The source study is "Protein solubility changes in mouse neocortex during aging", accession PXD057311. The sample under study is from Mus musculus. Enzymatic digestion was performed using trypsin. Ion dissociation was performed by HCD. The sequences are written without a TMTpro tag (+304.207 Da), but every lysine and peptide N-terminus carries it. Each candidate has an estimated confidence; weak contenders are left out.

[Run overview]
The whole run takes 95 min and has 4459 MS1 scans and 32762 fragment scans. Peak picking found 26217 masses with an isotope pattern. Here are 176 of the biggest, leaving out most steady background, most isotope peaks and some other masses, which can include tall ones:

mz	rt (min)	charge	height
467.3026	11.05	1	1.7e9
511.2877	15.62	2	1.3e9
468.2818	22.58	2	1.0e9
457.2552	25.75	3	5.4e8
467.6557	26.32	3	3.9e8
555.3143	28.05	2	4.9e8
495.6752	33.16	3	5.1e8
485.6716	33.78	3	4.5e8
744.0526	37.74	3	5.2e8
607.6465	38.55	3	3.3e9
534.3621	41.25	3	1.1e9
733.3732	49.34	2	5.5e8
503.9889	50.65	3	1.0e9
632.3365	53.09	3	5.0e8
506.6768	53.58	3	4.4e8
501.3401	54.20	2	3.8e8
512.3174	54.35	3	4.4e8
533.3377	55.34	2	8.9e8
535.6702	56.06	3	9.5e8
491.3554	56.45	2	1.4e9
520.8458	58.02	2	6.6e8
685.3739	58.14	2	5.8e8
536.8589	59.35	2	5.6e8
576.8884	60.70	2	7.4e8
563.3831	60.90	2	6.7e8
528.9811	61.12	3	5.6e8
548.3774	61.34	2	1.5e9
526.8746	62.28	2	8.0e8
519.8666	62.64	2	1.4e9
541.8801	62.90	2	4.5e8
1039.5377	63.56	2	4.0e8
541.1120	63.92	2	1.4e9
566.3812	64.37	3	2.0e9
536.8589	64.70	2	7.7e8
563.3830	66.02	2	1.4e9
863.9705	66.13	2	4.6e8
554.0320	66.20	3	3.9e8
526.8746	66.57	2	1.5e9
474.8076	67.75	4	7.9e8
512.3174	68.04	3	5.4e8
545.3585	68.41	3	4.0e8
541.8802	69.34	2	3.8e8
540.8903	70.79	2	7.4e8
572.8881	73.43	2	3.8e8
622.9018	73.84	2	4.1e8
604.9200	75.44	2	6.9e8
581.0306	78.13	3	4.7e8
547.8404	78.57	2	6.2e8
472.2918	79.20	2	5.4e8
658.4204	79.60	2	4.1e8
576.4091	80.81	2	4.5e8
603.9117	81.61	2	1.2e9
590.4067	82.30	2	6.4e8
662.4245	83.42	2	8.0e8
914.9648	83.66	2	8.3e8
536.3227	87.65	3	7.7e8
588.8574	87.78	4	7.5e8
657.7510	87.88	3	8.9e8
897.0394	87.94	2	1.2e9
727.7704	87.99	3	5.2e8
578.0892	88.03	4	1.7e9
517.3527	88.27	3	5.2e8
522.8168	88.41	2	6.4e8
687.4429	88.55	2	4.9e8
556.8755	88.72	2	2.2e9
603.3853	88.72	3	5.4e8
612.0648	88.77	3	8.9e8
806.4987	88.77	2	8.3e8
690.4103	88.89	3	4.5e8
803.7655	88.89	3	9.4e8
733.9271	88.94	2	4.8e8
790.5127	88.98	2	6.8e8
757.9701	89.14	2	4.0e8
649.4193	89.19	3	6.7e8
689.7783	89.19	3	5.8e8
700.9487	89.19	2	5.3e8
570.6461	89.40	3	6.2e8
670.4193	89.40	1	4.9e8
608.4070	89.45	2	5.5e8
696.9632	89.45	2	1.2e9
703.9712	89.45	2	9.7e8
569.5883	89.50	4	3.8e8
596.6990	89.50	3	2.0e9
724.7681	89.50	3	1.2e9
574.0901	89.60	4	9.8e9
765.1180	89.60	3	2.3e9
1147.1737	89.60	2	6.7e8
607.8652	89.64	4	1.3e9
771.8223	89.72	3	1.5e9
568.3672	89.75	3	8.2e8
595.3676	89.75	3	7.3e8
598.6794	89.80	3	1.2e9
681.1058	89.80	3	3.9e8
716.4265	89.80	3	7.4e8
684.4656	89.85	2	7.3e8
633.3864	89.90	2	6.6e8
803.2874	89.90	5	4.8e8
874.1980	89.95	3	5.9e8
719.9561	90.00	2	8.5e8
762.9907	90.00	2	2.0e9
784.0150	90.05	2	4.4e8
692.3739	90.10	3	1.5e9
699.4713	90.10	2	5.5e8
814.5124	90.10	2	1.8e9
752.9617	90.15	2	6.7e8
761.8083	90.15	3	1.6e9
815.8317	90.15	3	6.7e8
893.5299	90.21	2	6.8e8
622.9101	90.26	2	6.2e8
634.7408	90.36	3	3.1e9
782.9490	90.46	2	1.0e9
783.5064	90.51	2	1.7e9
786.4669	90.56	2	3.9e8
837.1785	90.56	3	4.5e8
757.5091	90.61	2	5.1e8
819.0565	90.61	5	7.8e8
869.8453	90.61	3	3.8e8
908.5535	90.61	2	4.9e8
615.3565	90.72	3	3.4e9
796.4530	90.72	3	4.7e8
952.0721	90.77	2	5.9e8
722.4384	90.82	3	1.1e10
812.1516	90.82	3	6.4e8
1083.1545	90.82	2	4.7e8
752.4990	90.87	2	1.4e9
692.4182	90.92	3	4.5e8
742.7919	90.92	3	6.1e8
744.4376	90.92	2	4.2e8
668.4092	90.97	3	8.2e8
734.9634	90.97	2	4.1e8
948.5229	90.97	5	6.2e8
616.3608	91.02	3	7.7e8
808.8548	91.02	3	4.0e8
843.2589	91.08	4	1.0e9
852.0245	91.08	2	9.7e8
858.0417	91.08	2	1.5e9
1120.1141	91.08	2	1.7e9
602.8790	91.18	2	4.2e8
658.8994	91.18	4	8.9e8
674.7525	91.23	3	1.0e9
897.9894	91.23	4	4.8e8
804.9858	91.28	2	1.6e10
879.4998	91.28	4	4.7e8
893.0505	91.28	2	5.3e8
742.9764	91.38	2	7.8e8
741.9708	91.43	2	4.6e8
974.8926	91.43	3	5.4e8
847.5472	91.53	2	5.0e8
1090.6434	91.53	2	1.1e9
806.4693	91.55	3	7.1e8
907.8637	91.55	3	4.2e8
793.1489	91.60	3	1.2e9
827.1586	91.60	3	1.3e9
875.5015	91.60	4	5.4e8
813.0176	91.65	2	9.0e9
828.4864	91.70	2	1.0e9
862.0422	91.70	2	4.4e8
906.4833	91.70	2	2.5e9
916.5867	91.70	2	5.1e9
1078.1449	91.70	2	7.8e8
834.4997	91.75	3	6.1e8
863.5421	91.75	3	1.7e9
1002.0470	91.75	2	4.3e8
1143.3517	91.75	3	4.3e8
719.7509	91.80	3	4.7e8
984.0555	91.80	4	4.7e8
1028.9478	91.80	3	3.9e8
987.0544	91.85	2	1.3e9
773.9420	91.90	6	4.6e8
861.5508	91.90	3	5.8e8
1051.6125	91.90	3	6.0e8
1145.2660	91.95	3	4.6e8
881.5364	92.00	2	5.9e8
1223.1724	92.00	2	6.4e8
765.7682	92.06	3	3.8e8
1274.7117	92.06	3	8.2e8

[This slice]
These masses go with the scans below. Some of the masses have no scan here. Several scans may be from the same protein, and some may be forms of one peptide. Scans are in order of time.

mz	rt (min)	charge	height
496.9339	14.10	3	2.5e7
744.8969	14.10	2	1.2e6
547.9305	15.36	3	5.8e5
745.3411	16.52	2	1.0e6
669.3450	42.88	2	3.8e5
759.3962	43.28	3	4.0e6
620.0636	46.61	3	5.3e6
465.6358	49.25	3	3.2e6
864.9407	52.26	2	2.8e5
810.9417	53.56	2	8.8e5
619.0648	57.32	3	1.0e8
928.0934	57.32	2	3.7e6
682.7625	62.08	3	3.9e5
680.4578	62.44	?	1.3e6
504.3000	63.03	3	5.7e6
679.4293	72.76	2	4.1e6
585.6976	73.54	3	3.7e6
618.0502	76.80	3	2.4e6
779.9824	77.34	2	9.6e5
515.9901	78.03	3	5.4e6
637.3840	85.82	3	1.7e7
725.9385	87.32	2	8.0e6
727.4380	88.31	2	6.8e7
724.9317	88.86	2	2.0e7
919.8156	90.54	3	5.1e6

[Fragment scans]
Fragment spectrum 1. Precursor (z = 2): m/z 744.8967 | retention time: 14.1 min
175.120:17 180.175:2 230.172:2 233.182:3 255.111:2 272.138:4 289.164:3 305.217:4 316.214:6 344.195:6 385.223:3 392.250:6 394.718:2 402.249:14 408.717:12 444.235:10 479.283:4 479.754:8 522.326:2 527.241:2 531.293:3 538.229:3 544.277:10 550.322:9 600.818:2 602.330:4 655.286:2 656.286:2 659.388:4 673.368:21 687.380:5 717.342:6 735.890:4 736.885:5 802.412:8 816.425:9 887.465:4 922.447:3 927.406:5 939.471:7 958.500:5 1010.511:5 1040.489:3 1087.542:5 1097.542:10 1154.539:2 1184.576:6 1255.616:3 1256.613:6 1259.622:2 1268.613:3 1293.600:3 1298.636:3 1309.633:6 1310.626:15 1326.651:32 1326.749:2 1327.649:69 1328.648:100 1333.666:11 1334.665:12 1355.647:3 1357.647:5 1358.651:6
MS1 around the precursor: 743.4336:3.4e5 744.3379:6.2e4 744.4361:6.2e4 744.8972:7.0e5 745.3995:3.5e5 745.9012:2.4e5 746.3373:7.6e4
Top hit: SSAHEAAELNR
Match confidence: near certain, 99%
Assignments:
y1: 175.120
y2-NH3: 272.138
y2: 289.164
intact tag: 305.217
y3-NH3: 385.223
b1: 392.250
y3: 402.249
b5²⁺: 408.717
b6²⁺: 444.235
b2: 479.283
b7²⁺: 479.754
a3: 522.326
y4: 531.293
b8²⁺: 544.277
b3: 550.322
b9²⁺: 600.818
y5: 602.330
a4: 659.388
y6: 673.368
b4: 687.380
prec-H2O²⁺: 735.890
y7: 802.412
b5: 816.425
b6: 887.465
y8-NH3: 922.447
y8: 939.471
b7: 958.500
y9: 1010.511
b8: 1087.542
y10: 1097.542

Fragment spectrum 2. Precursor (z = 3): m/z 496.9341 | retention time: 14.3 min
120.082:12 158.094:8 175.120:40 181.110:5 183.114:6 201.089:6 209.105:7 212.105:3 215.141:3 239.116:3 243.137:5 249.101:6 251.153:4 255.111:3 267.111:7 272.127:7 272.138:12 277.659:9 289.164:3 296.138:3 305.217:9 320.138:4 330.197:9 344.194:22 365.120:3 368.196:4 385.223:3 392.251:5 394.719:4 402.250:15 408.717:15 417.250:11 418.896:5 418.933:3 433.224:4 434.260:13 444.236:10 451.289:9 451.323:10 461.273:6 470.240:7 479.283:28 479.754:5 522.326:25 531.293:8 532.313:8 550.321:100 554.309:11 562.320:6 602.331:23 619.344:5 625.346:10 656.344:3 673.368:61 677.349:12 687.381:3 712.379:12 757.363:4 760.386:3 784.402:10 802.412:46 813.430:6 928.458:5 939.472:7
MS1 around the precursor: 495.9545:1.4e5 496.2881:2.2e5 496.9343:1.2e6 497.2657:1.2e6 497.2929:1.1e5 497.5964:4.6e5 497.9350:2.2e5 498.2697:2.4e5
Same neutral mass as scan 1, at another charge and at about the same time. The peaks in common include scan 1's y1, y2, y3, y4, y5, y6, y7 and y8.
Top hit: SSAHEAAELNR
Match confidence: near certain, 99%
Assignments:
y1-NH3: 158.094
y1: 175.120
internal AH-CO: 181.110
internal EA: 201.089
internal AH: 209.105
internal EL-CO: 215.141
internal HE-CO: 239.116
internal EL: 243.137
internal HE-H2O: 249.101
internal HE: 267.111
internal EAA: 272.127
y2-NH3: 272.138
y2: 289.164
internal SAH: 296.138
intact tag: 305.217
b4²⁺: 344.194
y3-NH3: 385.223
b1: 392.251
y3: 402.250
b5²⁺: 408.717
b6²⁺: 444.236
a2: 451.289
b2-H2O: 461.273
y8²⁺: 470.240
b2: 479.283
b7²⁺: 479.754
a3: 522.326
y4: 531.293
b3-H2O: 532.313
b3: 550.321
y5: 602.331
y6-NH3: 656.344
y6: 673.368
b4: 687.381
y7-H2O: 784.402
y7: 802.412
y8: 939.472

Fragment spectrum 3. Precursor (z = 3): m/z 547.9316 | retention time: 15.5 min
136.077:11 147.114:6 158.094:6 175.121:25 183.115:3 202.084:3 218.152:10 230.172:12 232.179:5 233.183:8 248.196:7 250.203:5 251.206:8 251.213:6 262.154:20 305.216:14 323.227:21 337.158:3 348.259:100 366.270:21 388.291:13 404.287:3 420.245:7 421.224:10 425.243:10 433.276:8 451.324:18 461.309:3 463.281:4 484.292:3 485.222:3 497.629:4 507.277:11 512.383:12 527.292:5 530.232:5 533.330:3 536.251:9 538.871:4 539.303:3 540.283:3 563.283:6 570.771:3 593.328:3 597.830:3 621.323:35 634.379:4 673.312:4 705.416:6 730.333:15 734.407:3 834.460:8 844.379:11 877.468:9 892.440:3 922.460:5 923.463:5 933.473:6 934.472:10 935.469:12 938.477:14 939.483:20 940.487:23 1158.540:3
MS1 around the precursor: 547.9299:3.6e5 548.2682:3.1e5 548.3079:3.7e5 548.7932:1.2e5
Top hit: DSNINGHDYM(ox)R
Match confidence: near certain, 99%
Assignments:
immonium Y: 136.077
y1-NH3: 158.094
y1: 175.121
intact tag: 305.216
b1: 420.245
y3-CH4SO: 421.224
y3: 485.222
b2: 507.277
y4-CH4SO: 536.251
b8-NH3²⁺: 570.771
a3: 593.328
b3: 621.323
y5-CH4SO: 673.312
y6-CH4SO: 730.333
b4: 734.407
y7-CH4SO: 844.379
y10-CH4SO: 1158.540

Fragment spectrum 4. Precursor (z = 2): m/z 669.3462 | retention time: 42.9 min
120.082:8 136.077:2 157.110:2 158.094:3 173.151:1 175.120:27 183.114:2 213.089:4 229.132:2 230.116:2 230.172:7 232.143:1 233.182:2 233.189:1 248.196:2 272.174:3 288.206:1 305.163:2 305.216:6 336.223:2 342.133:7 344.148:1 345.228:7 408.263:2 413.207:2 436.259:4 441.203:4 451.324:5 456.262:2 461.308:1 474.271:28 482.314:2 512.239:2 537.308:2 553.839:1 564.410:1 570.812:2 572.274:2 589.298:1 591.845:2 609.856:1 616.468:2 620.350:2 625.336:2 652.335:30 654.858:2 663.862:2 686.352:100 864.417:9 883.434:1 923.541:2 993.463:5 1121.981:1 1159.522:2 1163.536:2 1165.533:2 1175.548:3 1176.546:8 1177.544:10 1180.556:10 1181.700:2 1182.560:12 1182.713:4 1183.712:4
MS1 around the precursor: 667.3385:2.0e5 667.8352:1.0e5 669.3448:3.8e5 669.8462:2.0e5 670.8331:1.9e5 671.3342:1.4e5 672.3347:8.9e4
Top hit: MTDPDEVAR
Match confidence: near certain, 99%
Assignments:
y1-H2O: 157.110
y1-NH3: 158.094
y1: 175.120
internal DP: 213.089
y2-NH3: 229.132
intact tag: 305.216
internal PDE: 342.133
internal DEV: 344.148
y3: 345.228
a1: 408.263
b1: 436.259
internal PDEV: 441.203
y4-H2O: 456.262
y4: 474.271
internal PDEVA: 512.239
b2: 537.308
y5-NH3: 572.274
y5: 589.298
b3: 652.335
y6: 686.352
b5: 864.417
b6: 993.463

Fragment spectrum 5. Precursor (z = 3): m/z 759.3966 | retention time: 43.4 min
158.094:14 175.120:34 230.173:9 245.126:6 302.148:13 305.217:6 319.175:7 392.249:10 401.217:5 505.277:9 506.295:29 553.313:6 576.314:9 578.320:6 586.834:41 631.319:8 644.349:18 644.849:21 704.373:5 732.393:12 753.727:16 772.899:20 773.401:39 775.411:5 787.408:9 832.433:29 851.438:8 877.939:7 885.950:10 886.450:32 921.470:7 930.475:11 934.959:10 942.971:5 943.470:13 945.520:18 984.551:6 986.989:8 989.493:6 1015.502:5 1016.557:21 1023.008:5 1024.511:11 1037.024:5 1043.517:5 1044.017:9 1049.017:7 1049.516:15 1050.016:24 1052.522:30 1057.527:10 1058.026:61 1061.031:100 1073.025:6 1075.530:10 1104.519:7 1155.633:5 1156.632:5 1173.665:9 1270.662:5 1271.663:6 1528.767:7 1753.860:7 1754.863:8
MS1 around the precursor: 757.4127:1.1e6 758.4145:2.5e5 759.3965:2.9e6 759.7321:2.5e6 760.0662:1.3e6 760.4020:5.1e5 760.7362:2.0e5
Top hit: SNPEGAEDRALGAQASVGSR
Match confidence: near certain, 99%
Assignments:
y1-NH3: 158.094
y1: 175.120
y2-NH3: 245.126
y3-NH3: 302.148
intact tag: 305.217
y3: 319.175
b1: 392.249
y4-NH3: 401.217
y5: 505.277
b2: 506.295
y6: 576.314
y12-NH3²⁺: 578.320
y12²⁺: 586.834
y13²⁺: 644.349
y13²⁺ isotope: 644.849
y7: 704.373
b4: 732.393
prec-NH3³⁺: 753.727
y16²⁺: 772.899
y8: 775.411
y9: 832.433
b15-NH3²⁺: 877.939
y18²⁺: 885.950
b15²⁺: 886.450
y19²⁺: 942.971
y10: 945.520
b7: 989.493
y11: 1016.557
b8: 1104.519
y12-NH3: 1155.633
y12-NH3 isotope: 1156.632
y13-NH3: 1270.662
y13-NH3 isotope: 1271.663
b15-NH3: 1754.863

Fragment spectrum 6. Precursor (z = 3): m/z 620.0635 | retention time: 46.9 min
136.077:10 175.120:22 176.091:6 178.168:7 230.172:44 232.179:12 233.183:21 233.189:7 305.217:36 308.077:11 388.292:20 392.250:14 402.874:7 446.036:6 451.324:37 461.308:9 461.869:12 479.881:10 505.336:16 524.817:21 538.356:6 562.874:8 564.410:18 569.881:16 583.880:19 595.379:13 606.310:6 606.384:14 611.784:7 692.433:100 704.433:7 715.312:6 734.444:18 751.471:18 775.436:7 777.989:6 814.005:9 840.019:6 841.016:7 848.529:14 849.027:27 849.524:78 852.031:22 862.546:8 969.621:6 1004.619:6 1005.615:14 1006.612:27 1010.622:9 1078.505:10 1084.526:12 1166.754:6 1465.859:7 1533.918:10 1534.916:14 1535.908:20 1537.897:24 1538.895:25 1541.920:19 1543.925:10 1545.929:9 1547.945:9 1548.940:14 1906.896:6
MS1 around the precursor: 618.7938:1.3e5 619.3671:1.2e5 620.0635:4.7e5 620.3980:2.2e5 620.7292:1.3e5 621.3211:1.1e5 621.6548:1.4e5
Top hit: SLTQKPGSK
Match confidence: near certain, 99%
Assignments:
intact tag: 305.217
b1: 392.250
y1: 451.324
b2: 505.336
y2: 538.356
y5²⁺: 562.874
b5²⁺: 583.880
y3: 595.379
b3: 606.384
y4: 692.433
b8²⁺: 704.433
b4: 734.444
b5: 1166.754

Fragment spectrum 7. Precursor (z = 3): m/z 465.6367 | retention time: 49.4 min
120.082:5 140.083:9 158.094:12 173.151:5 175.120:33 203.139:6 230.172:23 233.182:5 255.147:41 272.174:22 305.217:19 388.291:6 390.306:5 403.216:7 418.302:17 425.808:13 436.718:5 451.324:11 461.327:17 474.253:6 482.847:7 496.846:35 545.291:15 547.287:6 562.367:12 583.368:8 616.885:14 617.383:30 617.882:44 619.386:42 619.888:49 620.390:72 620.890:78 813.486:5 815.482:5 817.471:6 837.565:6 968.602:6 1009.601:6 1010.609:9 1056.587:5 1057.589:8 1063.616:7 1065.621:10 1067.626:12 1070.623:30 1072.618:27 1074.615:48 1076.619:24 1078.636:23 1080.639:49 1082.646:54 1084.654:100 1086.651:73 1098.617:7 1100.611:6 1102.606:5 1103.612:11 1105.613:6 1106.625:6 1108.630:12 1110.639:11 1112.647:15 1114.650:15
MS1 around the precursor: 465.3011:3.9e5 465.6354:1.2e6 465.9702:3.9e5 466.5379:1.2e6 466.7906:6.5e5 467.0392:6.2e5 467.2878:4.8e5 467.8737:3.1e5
Top hit: IKAAMPR
Match confidence: near certain, 99%
Assignments:
y1-NH3: 158.094
y1: 175.120
y2-NH3: 255.147
y2: 272.174
intact tag: 305.217
a1: 390.306
y3: 403.216
b1: 418.302
b2²⁺: 425.808
b3²⁺: 461.327
y4: 474.253
b4²⁺: 496.846
y5: 545.291
b5²⁺: 562.367

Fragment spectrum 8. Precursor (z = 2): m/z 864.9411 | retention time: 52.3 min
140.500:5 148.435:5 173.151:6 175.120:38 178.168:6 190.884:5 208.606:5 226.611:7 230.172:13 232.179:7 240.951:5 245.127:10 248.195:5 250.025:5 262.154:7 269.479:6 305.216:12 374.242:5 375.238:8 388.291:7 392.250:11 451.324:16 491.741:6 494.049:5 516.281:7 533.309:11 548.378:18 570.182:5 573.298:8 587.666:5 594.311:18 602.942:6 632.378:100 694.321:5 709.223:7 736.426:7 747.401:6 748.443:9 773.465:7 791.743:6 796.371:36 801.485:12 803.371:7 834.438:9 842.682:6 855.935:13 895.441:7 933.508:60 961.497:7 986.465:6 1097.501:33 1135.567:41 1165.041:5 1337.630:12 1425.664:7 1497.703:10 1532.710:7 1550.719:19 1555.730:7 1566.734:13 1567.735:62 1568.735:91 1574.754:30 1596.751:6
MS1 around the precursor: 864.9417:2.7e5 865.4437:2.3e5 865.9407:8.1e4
Top hit: SSDSDVSDVSAISR
Match confidence: near certain, 99%
Assignments:
y1: 175.120
y2-NH3: 245.127
y2: 262.154
intact tag: 305.216
y3: 375.238
b1: 392.250
y5-NH3: 516.281
y5: 533.309
b3: 594.311
y6: 632.378
y7: 747.401
b5: 796.371
y8: 834.438
prec-H2O²⁺: 855.935
b6: 895.441
y9: 933.508
b8: 1097.501
y11: 1135.567
y13: 1337.630

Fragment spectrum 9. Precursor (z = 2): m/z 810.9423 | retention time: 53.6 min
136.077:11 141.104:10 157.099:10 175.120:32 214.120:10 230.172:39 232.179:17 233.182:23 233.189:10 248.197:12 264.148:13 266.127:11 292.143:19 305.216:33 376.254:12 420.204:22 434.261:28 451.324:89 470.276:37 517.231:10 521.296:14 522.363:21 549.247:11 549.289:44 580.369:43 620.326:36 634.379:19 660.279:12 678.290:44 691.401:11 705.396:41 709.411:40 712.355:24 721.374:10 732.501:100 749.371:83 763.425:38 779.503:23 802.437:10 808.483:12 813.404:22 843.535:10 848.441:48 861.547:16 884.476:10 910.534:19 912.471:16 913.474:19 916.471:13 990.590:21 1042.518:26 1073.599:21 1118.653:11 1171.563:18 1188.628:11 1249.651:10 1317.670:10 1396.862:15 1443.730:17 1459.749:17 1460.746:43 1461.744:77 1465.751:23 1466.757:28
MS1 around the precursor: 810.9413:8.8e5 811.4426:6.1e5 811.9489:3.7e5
Top hit: EDYTVEEK
Match confidence: near certain, 99%
Assignments:
immonium Y: 136.077
intact tag: 305.216
b1: 434.261
y1: 451.324
a2: 521.296
b2: 549.289
y2: 580.369
y3-H2O: 691.401
y3: 709.411
b3: 712.355
prec-NH3²⁺: 802.437
y4: 808.483
b4: 813.404
a5: 884.476
b5: 912.471

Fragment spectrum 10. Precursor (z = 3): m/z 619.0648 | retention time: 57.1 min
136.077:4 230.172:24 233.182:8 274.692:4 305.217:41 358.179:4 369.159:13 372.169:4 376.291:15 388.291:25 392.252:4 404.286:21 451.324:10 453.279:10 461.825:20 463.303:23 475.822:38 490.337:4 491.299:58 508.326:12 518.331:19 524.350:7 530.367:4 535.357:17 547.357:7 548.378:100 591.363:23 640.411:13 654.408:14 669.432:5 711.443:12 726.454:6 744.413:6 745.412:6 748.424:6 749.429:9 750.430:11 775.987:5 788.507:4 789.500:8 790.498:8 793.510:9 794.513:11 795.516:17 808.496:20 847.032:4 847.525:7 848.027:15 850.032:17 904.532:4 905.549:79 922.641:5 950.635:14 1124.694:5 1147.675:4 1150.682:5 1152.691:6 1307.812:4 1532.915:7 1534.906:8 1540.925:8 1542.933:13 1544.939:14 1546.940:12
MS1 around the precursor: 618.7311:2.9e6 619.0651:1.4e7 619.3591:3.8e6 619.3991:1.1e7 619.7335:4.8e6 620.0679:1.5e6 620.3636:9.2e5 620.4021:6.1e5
Top hit: VNKPPYPK
Match confidence: near certain, 99%
Assignments:
immonium Y: 136.077
y2²⁺: 274.692
intact tag: 305.217
internal PPY: 358.179
a1: 376.291
b1: 404.286
y1: 451.324
y5²⁺: 453.279
b3²⁺: 475.822
a2: 490.337
b2: 518.331
b4²⁺: 524.350
y2-H2O: 530.367
internal NK: 547.357
y2: 548.378
b6²⁺: 654.408
y6²⁺: 669.432
y3: 711.443
y7²⁺: 726.454
y4: 808.496
y5: 905.549
a3: 922.641
b3: 950.635
b6: 1307.812

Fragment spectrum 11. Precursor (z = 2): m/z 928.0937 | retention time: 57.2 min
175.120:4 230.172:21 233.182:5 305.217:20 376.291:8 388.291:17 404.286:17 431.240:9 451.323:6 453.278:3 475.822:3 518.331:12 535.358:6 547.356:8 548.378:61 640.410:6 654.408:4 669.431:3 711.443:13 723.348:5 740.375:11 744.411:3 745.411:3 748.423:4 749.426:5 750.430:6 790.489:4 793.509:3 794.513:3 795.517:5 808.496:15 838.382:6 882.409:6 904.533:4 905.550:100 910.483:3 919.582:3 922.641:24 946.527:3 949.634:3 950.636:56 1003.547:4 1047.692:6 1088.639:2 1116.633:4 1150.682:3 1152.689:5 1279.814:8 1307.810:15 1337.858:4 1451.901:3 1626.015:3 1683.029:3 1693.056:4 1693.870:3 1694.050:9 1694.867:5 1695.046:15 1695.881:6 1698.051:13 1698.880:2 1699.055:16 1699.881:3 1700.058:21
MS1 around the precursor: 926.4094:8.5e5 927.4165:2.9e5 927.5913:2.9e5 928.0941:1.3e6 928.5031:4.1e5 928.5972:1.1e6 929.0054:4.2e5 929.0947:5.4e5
The same neutral mass as scan 10, at another charge and at about the same time. Shared peaks include that scan's b6²⁺, y1, y2, y3, y4, y5, y5²⁺ and y6²⁺.
Top hit: VNKPPYPK
Match confidence: near certain, 99%
Assignments:
intact tag: 305.217
a1: 376.291
b1: 404.286
y1: 451.323
y5²⁺: 453.278
b2: 518.331
internal NK: 547.356
y2: 548.378
b6²⁺: 654.408
y6²⁺: 669.431
y3: 711.443
y4-H2O: 790.489
y4: 808.496
y5: 905.550
prec-NH3²⁺: 919.582
a3: 922.641
b3: 950.636
b4: 1047.692
a6: 1279.814
b6: 1307.810
y6: 1337.858
y7: 1451.901

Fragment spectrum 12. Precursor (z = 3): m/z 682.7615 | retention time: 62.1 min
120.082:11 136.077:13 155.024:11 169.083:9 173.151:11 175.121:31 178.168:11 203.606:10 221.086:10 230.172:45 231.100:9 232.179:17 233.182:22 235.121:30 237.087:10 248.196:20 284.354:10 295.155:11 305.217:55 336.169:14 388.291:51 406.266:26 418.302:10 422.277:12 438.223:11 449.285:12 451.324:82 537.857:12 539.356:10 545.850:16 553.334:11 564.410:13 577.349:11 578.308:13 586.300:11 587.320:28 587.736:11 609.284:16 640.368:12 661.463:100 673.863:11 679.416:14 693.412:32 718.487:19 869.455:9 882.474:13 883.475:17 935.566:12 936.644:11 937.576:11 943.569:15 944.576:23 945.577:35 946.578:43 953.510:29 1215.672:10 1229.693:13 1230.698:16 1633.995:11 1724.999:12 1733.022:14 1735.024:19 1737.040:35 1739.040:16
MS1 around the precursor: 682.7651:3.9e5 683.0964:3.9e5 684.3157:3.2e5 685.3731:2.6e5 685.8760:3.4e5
Top hit: TFSNQAKPLK
Match confidence: near certain, 99%
Assignments:
immonium F: 120.082
intact tag: 305.217
b1: 406.266
y1: 451.324
b2: 553.334
y2: 564.410
b3: 640.368
y3: 661.463
b7²⁺: 693.412
b5: 882.474
b6: 953.510

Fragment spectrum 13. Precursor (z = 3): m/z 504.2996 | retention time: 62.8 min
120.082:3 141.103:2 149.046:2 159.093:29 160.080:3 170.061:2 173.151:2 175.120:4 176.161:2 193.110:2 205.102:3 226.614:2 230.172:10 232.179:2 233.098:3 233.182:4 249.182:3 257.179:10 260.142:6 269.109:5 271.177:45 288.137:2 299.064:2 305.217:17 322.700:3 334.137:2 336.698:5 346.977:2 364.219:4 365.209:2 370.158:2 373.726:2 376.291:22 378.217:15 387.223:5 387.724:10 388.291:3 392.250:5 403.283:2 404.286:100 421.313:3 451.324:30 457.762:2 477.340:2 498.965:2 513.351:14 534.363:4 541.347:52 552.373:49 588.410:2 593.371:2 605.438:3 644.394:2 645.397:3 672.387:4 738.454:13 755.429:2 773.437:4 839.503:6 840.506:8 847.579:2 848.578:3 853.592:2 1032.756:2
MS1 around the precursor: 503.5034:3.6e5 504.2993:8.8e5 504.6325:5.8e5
Top hit: VHMTWTK
Match confidence: near certain, 99%
Assignments:
immonium W: 159.093
internal MT-CO: 205.102
internal MT: 233.098
internal TW-CO: 260.142
internal HM: 269.109
b2²⁺: 271.177
internal TW: 288.137
intact tag: 305.217
b3²⁺: 336.698
internal HMT: 370.158
a1: 376.291
b4-H2O²⁺: 378.217
b4²⁺: 387.223
b1: 404.286
y1: 451.324
a2: 513.351
y2-H2O: 534.363
b2: 541.347
y2: 552.373
a3: 644.394
b3: 672.387
y3: 738.454
b4-H2O: 755.429
b4: 773.437
y4: 839.503

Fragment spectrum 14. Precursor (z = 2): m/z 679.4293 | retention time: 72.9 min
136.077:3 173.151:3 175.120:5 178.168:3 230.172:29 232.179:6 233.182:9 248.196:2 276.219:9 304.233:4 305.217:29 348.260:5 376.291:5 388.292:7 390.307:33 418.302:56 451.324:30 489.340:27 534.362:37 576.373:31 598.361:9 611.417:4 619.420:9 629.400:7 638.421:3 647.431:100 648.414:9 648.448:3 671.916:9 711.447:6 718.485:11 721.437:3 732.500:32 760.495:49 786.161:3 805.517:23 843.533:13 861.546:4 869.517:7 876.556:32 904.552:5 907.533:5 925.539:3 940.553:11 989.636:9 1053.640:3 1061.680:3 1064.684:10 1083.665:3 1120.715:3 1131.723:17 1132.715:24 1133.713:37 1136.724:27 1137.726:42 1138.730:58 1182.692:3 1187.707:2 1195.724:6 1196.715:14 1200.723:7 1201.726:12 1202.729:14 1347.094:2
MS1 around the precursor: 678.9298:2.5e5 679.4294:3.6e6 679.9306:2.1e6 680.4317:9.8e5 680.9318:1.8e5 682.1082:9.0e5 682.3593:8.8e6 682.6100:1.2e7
Top hit: IASAIM(ox)K
Match confidence: near certain, 99%
Assignments:
intact tag: 305.217
a1: 390.307
b1: 418.302
y1: 451.324
b2: 489.340
y2-CH4SO: 534.362
b3: 576.373
y2: 598.361
b4-H2O: 629.400
prec-CH4SO²⁺: 647.431
y3: 711.447
y4-CH4SO: 718.485
a5: 732.500
b5: 760.495
y5-CH4SO: 805.517
b6-CH4SO: 843.533
y5: 869.517
y6-CH4SO: 876.556
b6: 907.533
y6: 940.553

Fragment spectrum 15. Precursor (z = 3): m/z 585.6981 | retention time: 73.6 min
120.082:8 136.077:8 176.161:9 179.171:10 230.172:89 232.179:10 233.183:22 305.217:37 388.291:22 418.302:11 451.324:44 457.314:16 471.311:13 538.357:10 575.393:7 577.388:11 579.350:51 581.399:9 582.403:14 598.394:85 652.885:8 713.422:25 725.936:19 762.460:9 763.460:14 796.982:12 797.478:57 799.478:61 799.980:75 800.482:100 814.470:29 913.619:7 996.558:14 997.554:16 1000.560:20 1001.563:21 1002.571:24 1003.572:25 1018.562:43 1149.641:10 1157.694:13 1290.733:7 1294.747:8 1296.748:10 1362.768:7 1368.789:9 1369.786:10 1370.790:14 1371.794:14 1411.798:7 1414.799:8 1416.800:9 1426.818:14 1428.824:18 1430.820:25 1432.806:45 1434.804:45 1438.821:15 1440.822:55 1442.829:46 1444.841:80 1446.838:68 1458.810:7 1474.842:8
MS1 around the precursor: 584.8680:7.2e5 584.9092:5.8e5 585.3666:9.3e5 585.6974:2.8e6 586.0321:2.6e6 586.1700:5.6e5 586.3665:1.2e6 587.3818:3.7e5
Top hit: KGFTDFK
Match confidence: near certain, 99%
Assignments:
immonium F: 120.082
intact tag: 305.217
y1: 451.324
b3²⁺: 471.311
b5²⁺: 579.350
y2: 598.394
b6²⁺: 652.885
y3: 713.422
y4: 814.470
a3: 913.619
y6-H2O: 1000.560
y6-H2O isotope: 1001.563
y6-H2O 2nd isotope: 1002.571
y6-H2O 3rd isotope: 1003.572
y6: 1018.562
b5: 1157.694

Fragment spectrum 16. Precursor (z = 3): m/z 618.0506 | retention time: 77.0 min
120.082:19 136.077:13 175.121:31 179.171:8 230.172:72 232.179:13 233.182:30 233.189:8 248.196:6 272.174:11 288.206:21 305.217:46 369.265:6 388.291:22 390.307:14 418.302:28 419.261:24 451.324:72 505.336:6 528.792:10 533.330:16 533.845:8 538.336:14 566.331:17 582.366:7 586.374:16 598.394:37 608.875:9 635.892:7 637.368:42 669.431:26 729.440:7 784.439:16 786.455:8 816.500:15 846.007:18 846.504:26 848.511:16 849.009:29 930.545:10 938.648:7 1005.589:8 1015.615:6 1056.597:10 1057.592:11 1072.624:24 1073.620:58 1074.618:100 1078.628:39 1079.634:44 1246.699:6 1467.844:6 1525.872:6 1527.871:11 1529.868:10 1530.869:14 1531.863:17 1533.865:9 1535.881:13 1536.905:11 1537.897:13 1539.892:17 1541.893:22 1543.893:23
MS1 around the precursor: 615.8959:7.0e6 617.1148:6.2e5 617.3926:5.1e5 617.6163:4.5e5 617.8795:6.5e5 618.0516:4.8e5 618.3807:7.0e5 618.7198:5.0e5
Top hit: LKSEGFMK
Match confidence: very likely, 90%
Assignments:
immonium F: 120.082
intact tag: 305.217
a1: 390.307
b1: 418.302
y1: 451.324
b4²⁺: 533.845
y2: 582.366
b6²⁺: 635.892
y3: 729.440
y4: 786.455

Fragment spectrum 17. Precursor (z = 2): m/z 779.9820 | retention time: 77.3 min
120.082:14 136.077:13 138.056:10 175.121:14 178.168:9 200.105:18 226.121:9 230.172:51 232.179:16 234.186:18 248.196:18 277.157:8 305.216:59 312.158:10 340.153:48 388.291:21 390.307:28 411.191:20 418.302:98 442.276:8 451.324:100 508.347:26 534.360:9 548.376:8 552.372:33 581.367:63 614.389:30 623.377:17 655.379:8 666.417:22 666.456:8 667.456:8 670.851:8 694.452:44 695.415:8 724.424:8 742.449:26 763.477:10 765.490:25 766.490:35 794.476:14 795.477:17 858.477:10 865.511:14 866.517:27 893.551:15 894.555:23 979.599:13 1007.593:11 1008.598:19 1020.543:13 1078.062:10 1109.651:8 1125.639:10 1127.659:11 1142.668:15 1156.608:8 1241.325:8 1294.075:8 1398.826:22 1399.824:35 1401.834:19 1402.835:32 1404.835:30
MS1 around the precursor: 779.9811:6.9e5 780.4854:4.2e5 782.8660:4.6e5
Top hit: LYLAQNTK
Match confidence: near certain, 99%
Assignments:
immonium Y: 136.077
intact tag: 305.216
a1: 390.307
b1: 418.302
y1: 451.324
y2-H2O: 534.360
y2: 552.372
b2: 581.367
y3: 666.417
a3: 666.456
b3: 694.452
b4: 765.490
y4: 794.476
y5: 865.511
b5: 893.551
a6: 979.599
b6: 1007.593

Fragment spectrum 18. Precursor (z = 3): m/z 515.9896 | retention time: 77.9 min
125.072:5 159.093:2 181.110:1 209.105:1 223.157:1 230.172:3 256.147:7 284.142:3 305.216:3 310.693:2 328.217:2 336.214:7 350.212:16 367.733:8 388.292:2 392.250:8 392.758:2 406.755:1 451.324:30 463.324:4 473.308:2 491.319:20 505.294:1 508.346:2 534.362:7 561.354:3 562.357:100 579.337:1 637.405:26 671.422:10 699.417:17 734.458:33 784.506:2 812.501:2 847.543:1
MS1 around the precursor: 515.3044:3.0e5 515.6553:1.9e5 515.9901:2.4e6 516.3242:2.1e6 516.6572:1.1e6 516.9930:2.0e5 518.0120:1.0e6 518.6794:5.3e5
Top hit: SVAHLPWK
Match confidence: near certain, 99%
Assignments:
immonium W: 159.093
internal AH-CO: 181.110
internal AH: 209.105
internal PW-CO: 256.147
internal PW: 284.142
intact tag: 305.216
y2-NH3²⁺: 310.693
b4²⁺: 350.212
y3²⁺: 367.733
b1: 392.250
b5²⁺: 406.755
y1: 451.324
a2: 463.324
b2-H2O: 473.308
b2: 491.319
a3: 534.362
b3: 562.357
y2: 637.405
a4: 671.422
b4: 699.417
y3: 734.458
a5: 784.506
b5: 812.501
y4: 847.543

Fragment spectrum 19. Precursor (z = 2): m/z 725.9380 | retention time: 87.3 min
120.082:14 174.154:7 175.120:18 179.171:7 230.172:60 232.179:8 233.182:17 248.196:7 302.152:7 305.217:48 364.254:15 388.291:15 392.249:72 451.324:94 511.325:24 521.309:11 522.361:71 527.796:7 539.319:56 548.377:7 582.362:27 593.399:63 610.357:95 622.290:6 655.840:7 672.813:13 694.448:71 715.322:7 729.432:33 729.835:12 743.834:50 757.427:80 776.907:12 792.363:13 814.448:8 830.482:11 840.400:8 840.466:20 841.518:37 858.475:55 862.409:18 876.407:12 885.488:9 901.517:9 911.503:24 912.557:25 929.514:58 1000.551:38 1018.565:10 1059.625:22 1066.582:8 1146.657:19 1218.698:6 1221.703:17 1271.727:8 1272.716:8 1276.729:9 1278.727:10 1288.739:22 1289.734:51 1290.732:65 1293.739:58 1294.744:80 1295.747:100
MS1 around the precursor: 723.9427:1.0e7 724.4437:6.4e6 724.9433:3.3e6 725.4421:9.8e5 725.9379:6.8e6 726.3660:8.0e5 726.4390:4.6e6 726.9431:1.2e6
Top hit: SFAFTAAK
Match confidence: near certain, 99%
Assignments:
immonium F: 120.082
intact tag: 305.217
a1: 364.254
b1: 392.249
y1: 451.324
a2: 511.325
b2-H2O: 521.309
y2: 522.361
b2: 539.319
a3: 582.362
y3: 593.399
b3: 610.357
y4: 694.448
a4: 729.432
b4: 757.427
a5: 830.482
b5-H2O: 840.466
y5: 841.518
b5: 858.475
a6: 901.517
b6-H2O: 911.503
y6: 912.557
b6: 929.514
b7: 1000.551
y7: 1059.625

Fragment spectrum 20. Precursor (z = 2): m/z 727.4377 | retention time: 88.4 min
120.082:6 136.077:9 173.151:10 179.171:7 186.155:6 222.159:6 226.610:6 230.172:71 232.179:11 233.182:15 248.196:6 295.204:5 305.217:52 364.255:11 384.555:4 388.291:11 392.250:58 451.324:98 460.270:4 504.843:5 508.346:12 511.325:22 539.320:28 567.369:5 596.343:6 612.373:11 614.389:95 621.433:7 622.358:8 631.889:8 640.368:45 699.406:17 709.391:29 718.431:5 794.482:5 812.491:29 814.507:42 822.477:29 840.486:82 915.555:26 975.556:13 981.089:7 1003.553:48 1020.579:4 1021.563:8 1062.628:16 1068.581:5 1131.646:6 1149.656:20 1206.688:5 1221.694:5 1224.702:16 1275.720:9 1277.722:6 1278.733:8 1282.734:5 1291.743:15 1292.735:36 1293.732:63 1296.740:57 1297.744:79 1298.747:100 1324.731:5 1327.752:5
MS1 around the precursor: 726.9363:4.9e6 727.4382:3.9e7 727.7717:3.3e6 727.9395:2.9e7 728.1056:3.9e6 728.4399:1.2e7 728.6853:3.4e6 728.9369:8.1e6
Top hit: SFTSLYK
Match confidence: near certain, 98%
Assignments:
immonium F: 120.082
immonium Y: 136.077
intact tag: 305.217
a1: 364.255
b1: 392.250
y1: 451.324
a2: 511.325
b2: 539.320
a3: 612.373
y2: 614.389
b3-H2O: 622.358
b3: 640.368
b4-H2O: 709.391
prec-H2O²⁺: 718.431
a5: 812.491
y4: 814.507
b5-H2O: 822.477
b5: 840.486
y5: 915.555
a6: 975.556
b6: 1003.553
y6: 1062.628

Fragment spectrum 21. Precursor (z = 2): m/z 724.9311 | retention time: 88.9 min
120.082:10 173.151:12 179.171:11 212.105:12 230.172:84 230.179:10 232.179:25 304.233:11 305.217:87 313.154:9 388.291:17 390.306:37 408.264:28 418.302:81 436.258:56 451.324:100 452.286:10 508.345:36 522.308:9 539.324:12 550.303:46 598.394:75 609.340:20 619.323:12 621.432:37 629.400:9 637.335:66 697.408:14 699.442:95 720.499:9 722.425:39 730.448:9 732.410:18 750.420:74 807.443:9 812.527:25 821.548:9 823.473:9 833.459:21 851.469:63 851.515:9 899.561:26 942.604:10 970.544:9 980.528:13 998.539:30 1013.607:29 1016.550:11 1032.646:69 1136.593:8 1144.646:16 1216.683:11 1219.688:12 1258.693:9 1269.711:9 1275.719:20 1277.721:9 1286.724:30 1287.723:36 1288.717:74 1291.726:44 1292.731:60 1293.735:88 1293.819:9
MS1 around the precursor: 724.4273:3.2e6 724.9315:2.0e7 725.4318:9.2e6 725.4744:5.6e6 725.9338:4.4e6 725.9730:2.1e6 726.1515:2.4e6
Top hit: MNSLTFK
Match confidence: near certain, 99%
Assignments:
immonium F: 120.082
intact tag: 305.217
a1: 408.264
b1: 436.258
y1: 451.324
a2: 522.308
b2: 550.303
y2: 598.394
a3: 609.340
b3-H2O: 619.323
b3: 637.335
y3: 699.442
a4: 722.425
b4-H2O: 732.410
b4: 750.420
y4: 812.527
a5: 823.473
b5-H2O: 833.459
b5: 851.469
y5: 899.561
a6: 970.544
b6-H2O: 980.528
b6: 998.539
y6: 1013.607

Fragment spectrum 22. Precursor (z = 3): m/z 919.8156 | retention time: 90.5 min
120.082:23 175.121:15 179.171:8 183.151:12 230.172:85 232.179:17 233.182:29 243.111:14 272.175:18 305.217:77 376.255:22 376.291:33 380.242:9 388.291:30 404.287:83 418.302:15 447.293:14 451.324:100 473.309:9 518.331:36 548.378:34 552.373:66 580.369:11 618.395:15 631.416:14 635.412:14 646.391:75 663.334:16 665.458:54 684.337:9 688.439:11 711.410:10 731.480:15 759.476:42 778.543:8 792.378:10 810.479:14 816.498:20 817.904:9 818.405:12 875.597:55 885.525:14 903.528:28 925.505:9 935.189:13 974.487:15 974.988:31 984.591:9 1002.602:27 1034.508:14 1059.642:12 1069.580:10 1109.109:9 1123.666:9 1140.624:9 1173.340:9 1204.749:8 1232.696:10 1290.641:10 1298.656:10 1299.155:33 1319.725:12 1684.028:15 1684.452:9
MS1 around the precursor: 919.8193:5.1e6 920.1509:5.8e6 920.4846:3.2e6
Top hit: NEDELELRESDVVDVMEK
Match confidence: very likely, 90%
Assignments:
intact tag: 305.217
y1: 451.324
y2: 580.369
b3: 663.334
y3: 711.410
b4: 792.378
y4: 810.479
b11²⁺: 817.904
b11²⁺ isotope: 818.405
y5: 925.505
b14²⁺: 974.487
b14²⁺ isotope: 974.988
b6: 1034.508

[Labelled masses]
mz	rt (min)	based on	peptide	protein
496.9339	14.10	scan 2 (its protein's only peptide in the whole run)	SSAHEAAELNR	Gsg1l (rests on one peptide)
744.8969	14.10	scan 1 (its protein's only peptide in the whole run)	SSAHEAAELNR	Gsg1l (rests on one peptide)
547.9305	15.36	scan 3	DSNINGHDYM(ox)R	Kidins220
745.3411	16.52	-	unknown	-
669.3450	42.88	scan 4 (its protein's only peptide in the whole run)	MTDPDEVAR	Fli1 (or a close relative) (rests on one peptide)
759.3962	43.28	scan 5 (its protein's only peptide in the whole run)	SNPEGAEDRALGAQASVGSR	Babam1 (rests on one peptide)
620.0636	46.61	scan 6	SLTQKPGSK	Rims1
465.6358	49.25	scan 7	IKAAMPR	Fh
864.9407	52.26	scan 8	SSDSDVSDVSAISR	Rims1
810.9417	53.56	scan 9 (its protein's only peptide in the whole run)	EDYTVEEK	Rnf115 (rests on one peptide)
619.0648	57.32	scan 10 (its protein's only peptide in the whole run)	VNKPPYPK	Pls3 (or a close relative) (rests on one peptide)
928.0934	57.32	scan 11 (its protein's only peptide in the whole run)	VNKPPYPK	Pls3 (or a close relative) (rests on one peptide)
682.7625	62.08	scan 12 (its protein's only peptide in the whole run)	TFSNQAKPLK	Nup214 (rests on one peptide)
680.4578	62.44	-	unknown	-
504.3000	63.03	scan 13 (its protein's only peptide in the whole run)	VHMTWTK	Slc12a6 (rests on one peptide)
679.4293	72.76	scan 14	IASAIM(ox)K	Fh
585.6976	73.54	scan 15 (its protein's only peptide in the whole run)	KGFTDFK	Hexa (rests on one peptide)
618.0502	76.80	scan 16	LKSEGFMK	Kidins220
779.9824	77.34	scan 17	LYLAQNTK	Armc9
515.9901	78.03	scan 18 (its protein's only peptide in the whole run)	SVAHLPWK	Clptm1l (rests on one peptide)
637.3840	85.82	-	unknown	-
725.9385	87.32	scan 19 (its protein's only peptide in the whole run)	SFAFTAAK	Ctif (rests on one peptide)
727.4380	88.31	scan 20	SFTSLYK	Cep170
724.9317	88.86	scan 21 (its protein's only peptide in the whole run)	MNSLTFK	Dock7 (rests on one peptide)
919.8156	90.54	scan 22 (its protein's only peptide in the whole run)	NEDELELRESDVVDVMEK	Sorbs2 (rests on one peptide)

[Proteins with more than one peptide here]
- Scans 3 and 16: 2 peptides of Kinase D-interacting substrate of 220 kDa (Kidins220, E9Q9B7). These scans cover residues 736-743 and 825-835 of its 1793 residues.
- Scans 6 and 8: 2 peptides of Regulating synaptic membrane exocytosis protein 1 (Rims1, Q99NE5). These scans cover residues 1110-1123 and 1333-1341 of its 1463 residues.
- Scans 7 and 14: 2 peptides of Fumarate hydratase, mitochondrial (Fh, P97807). These scans cover residues 113-119 and 259-265 of its 507 residues.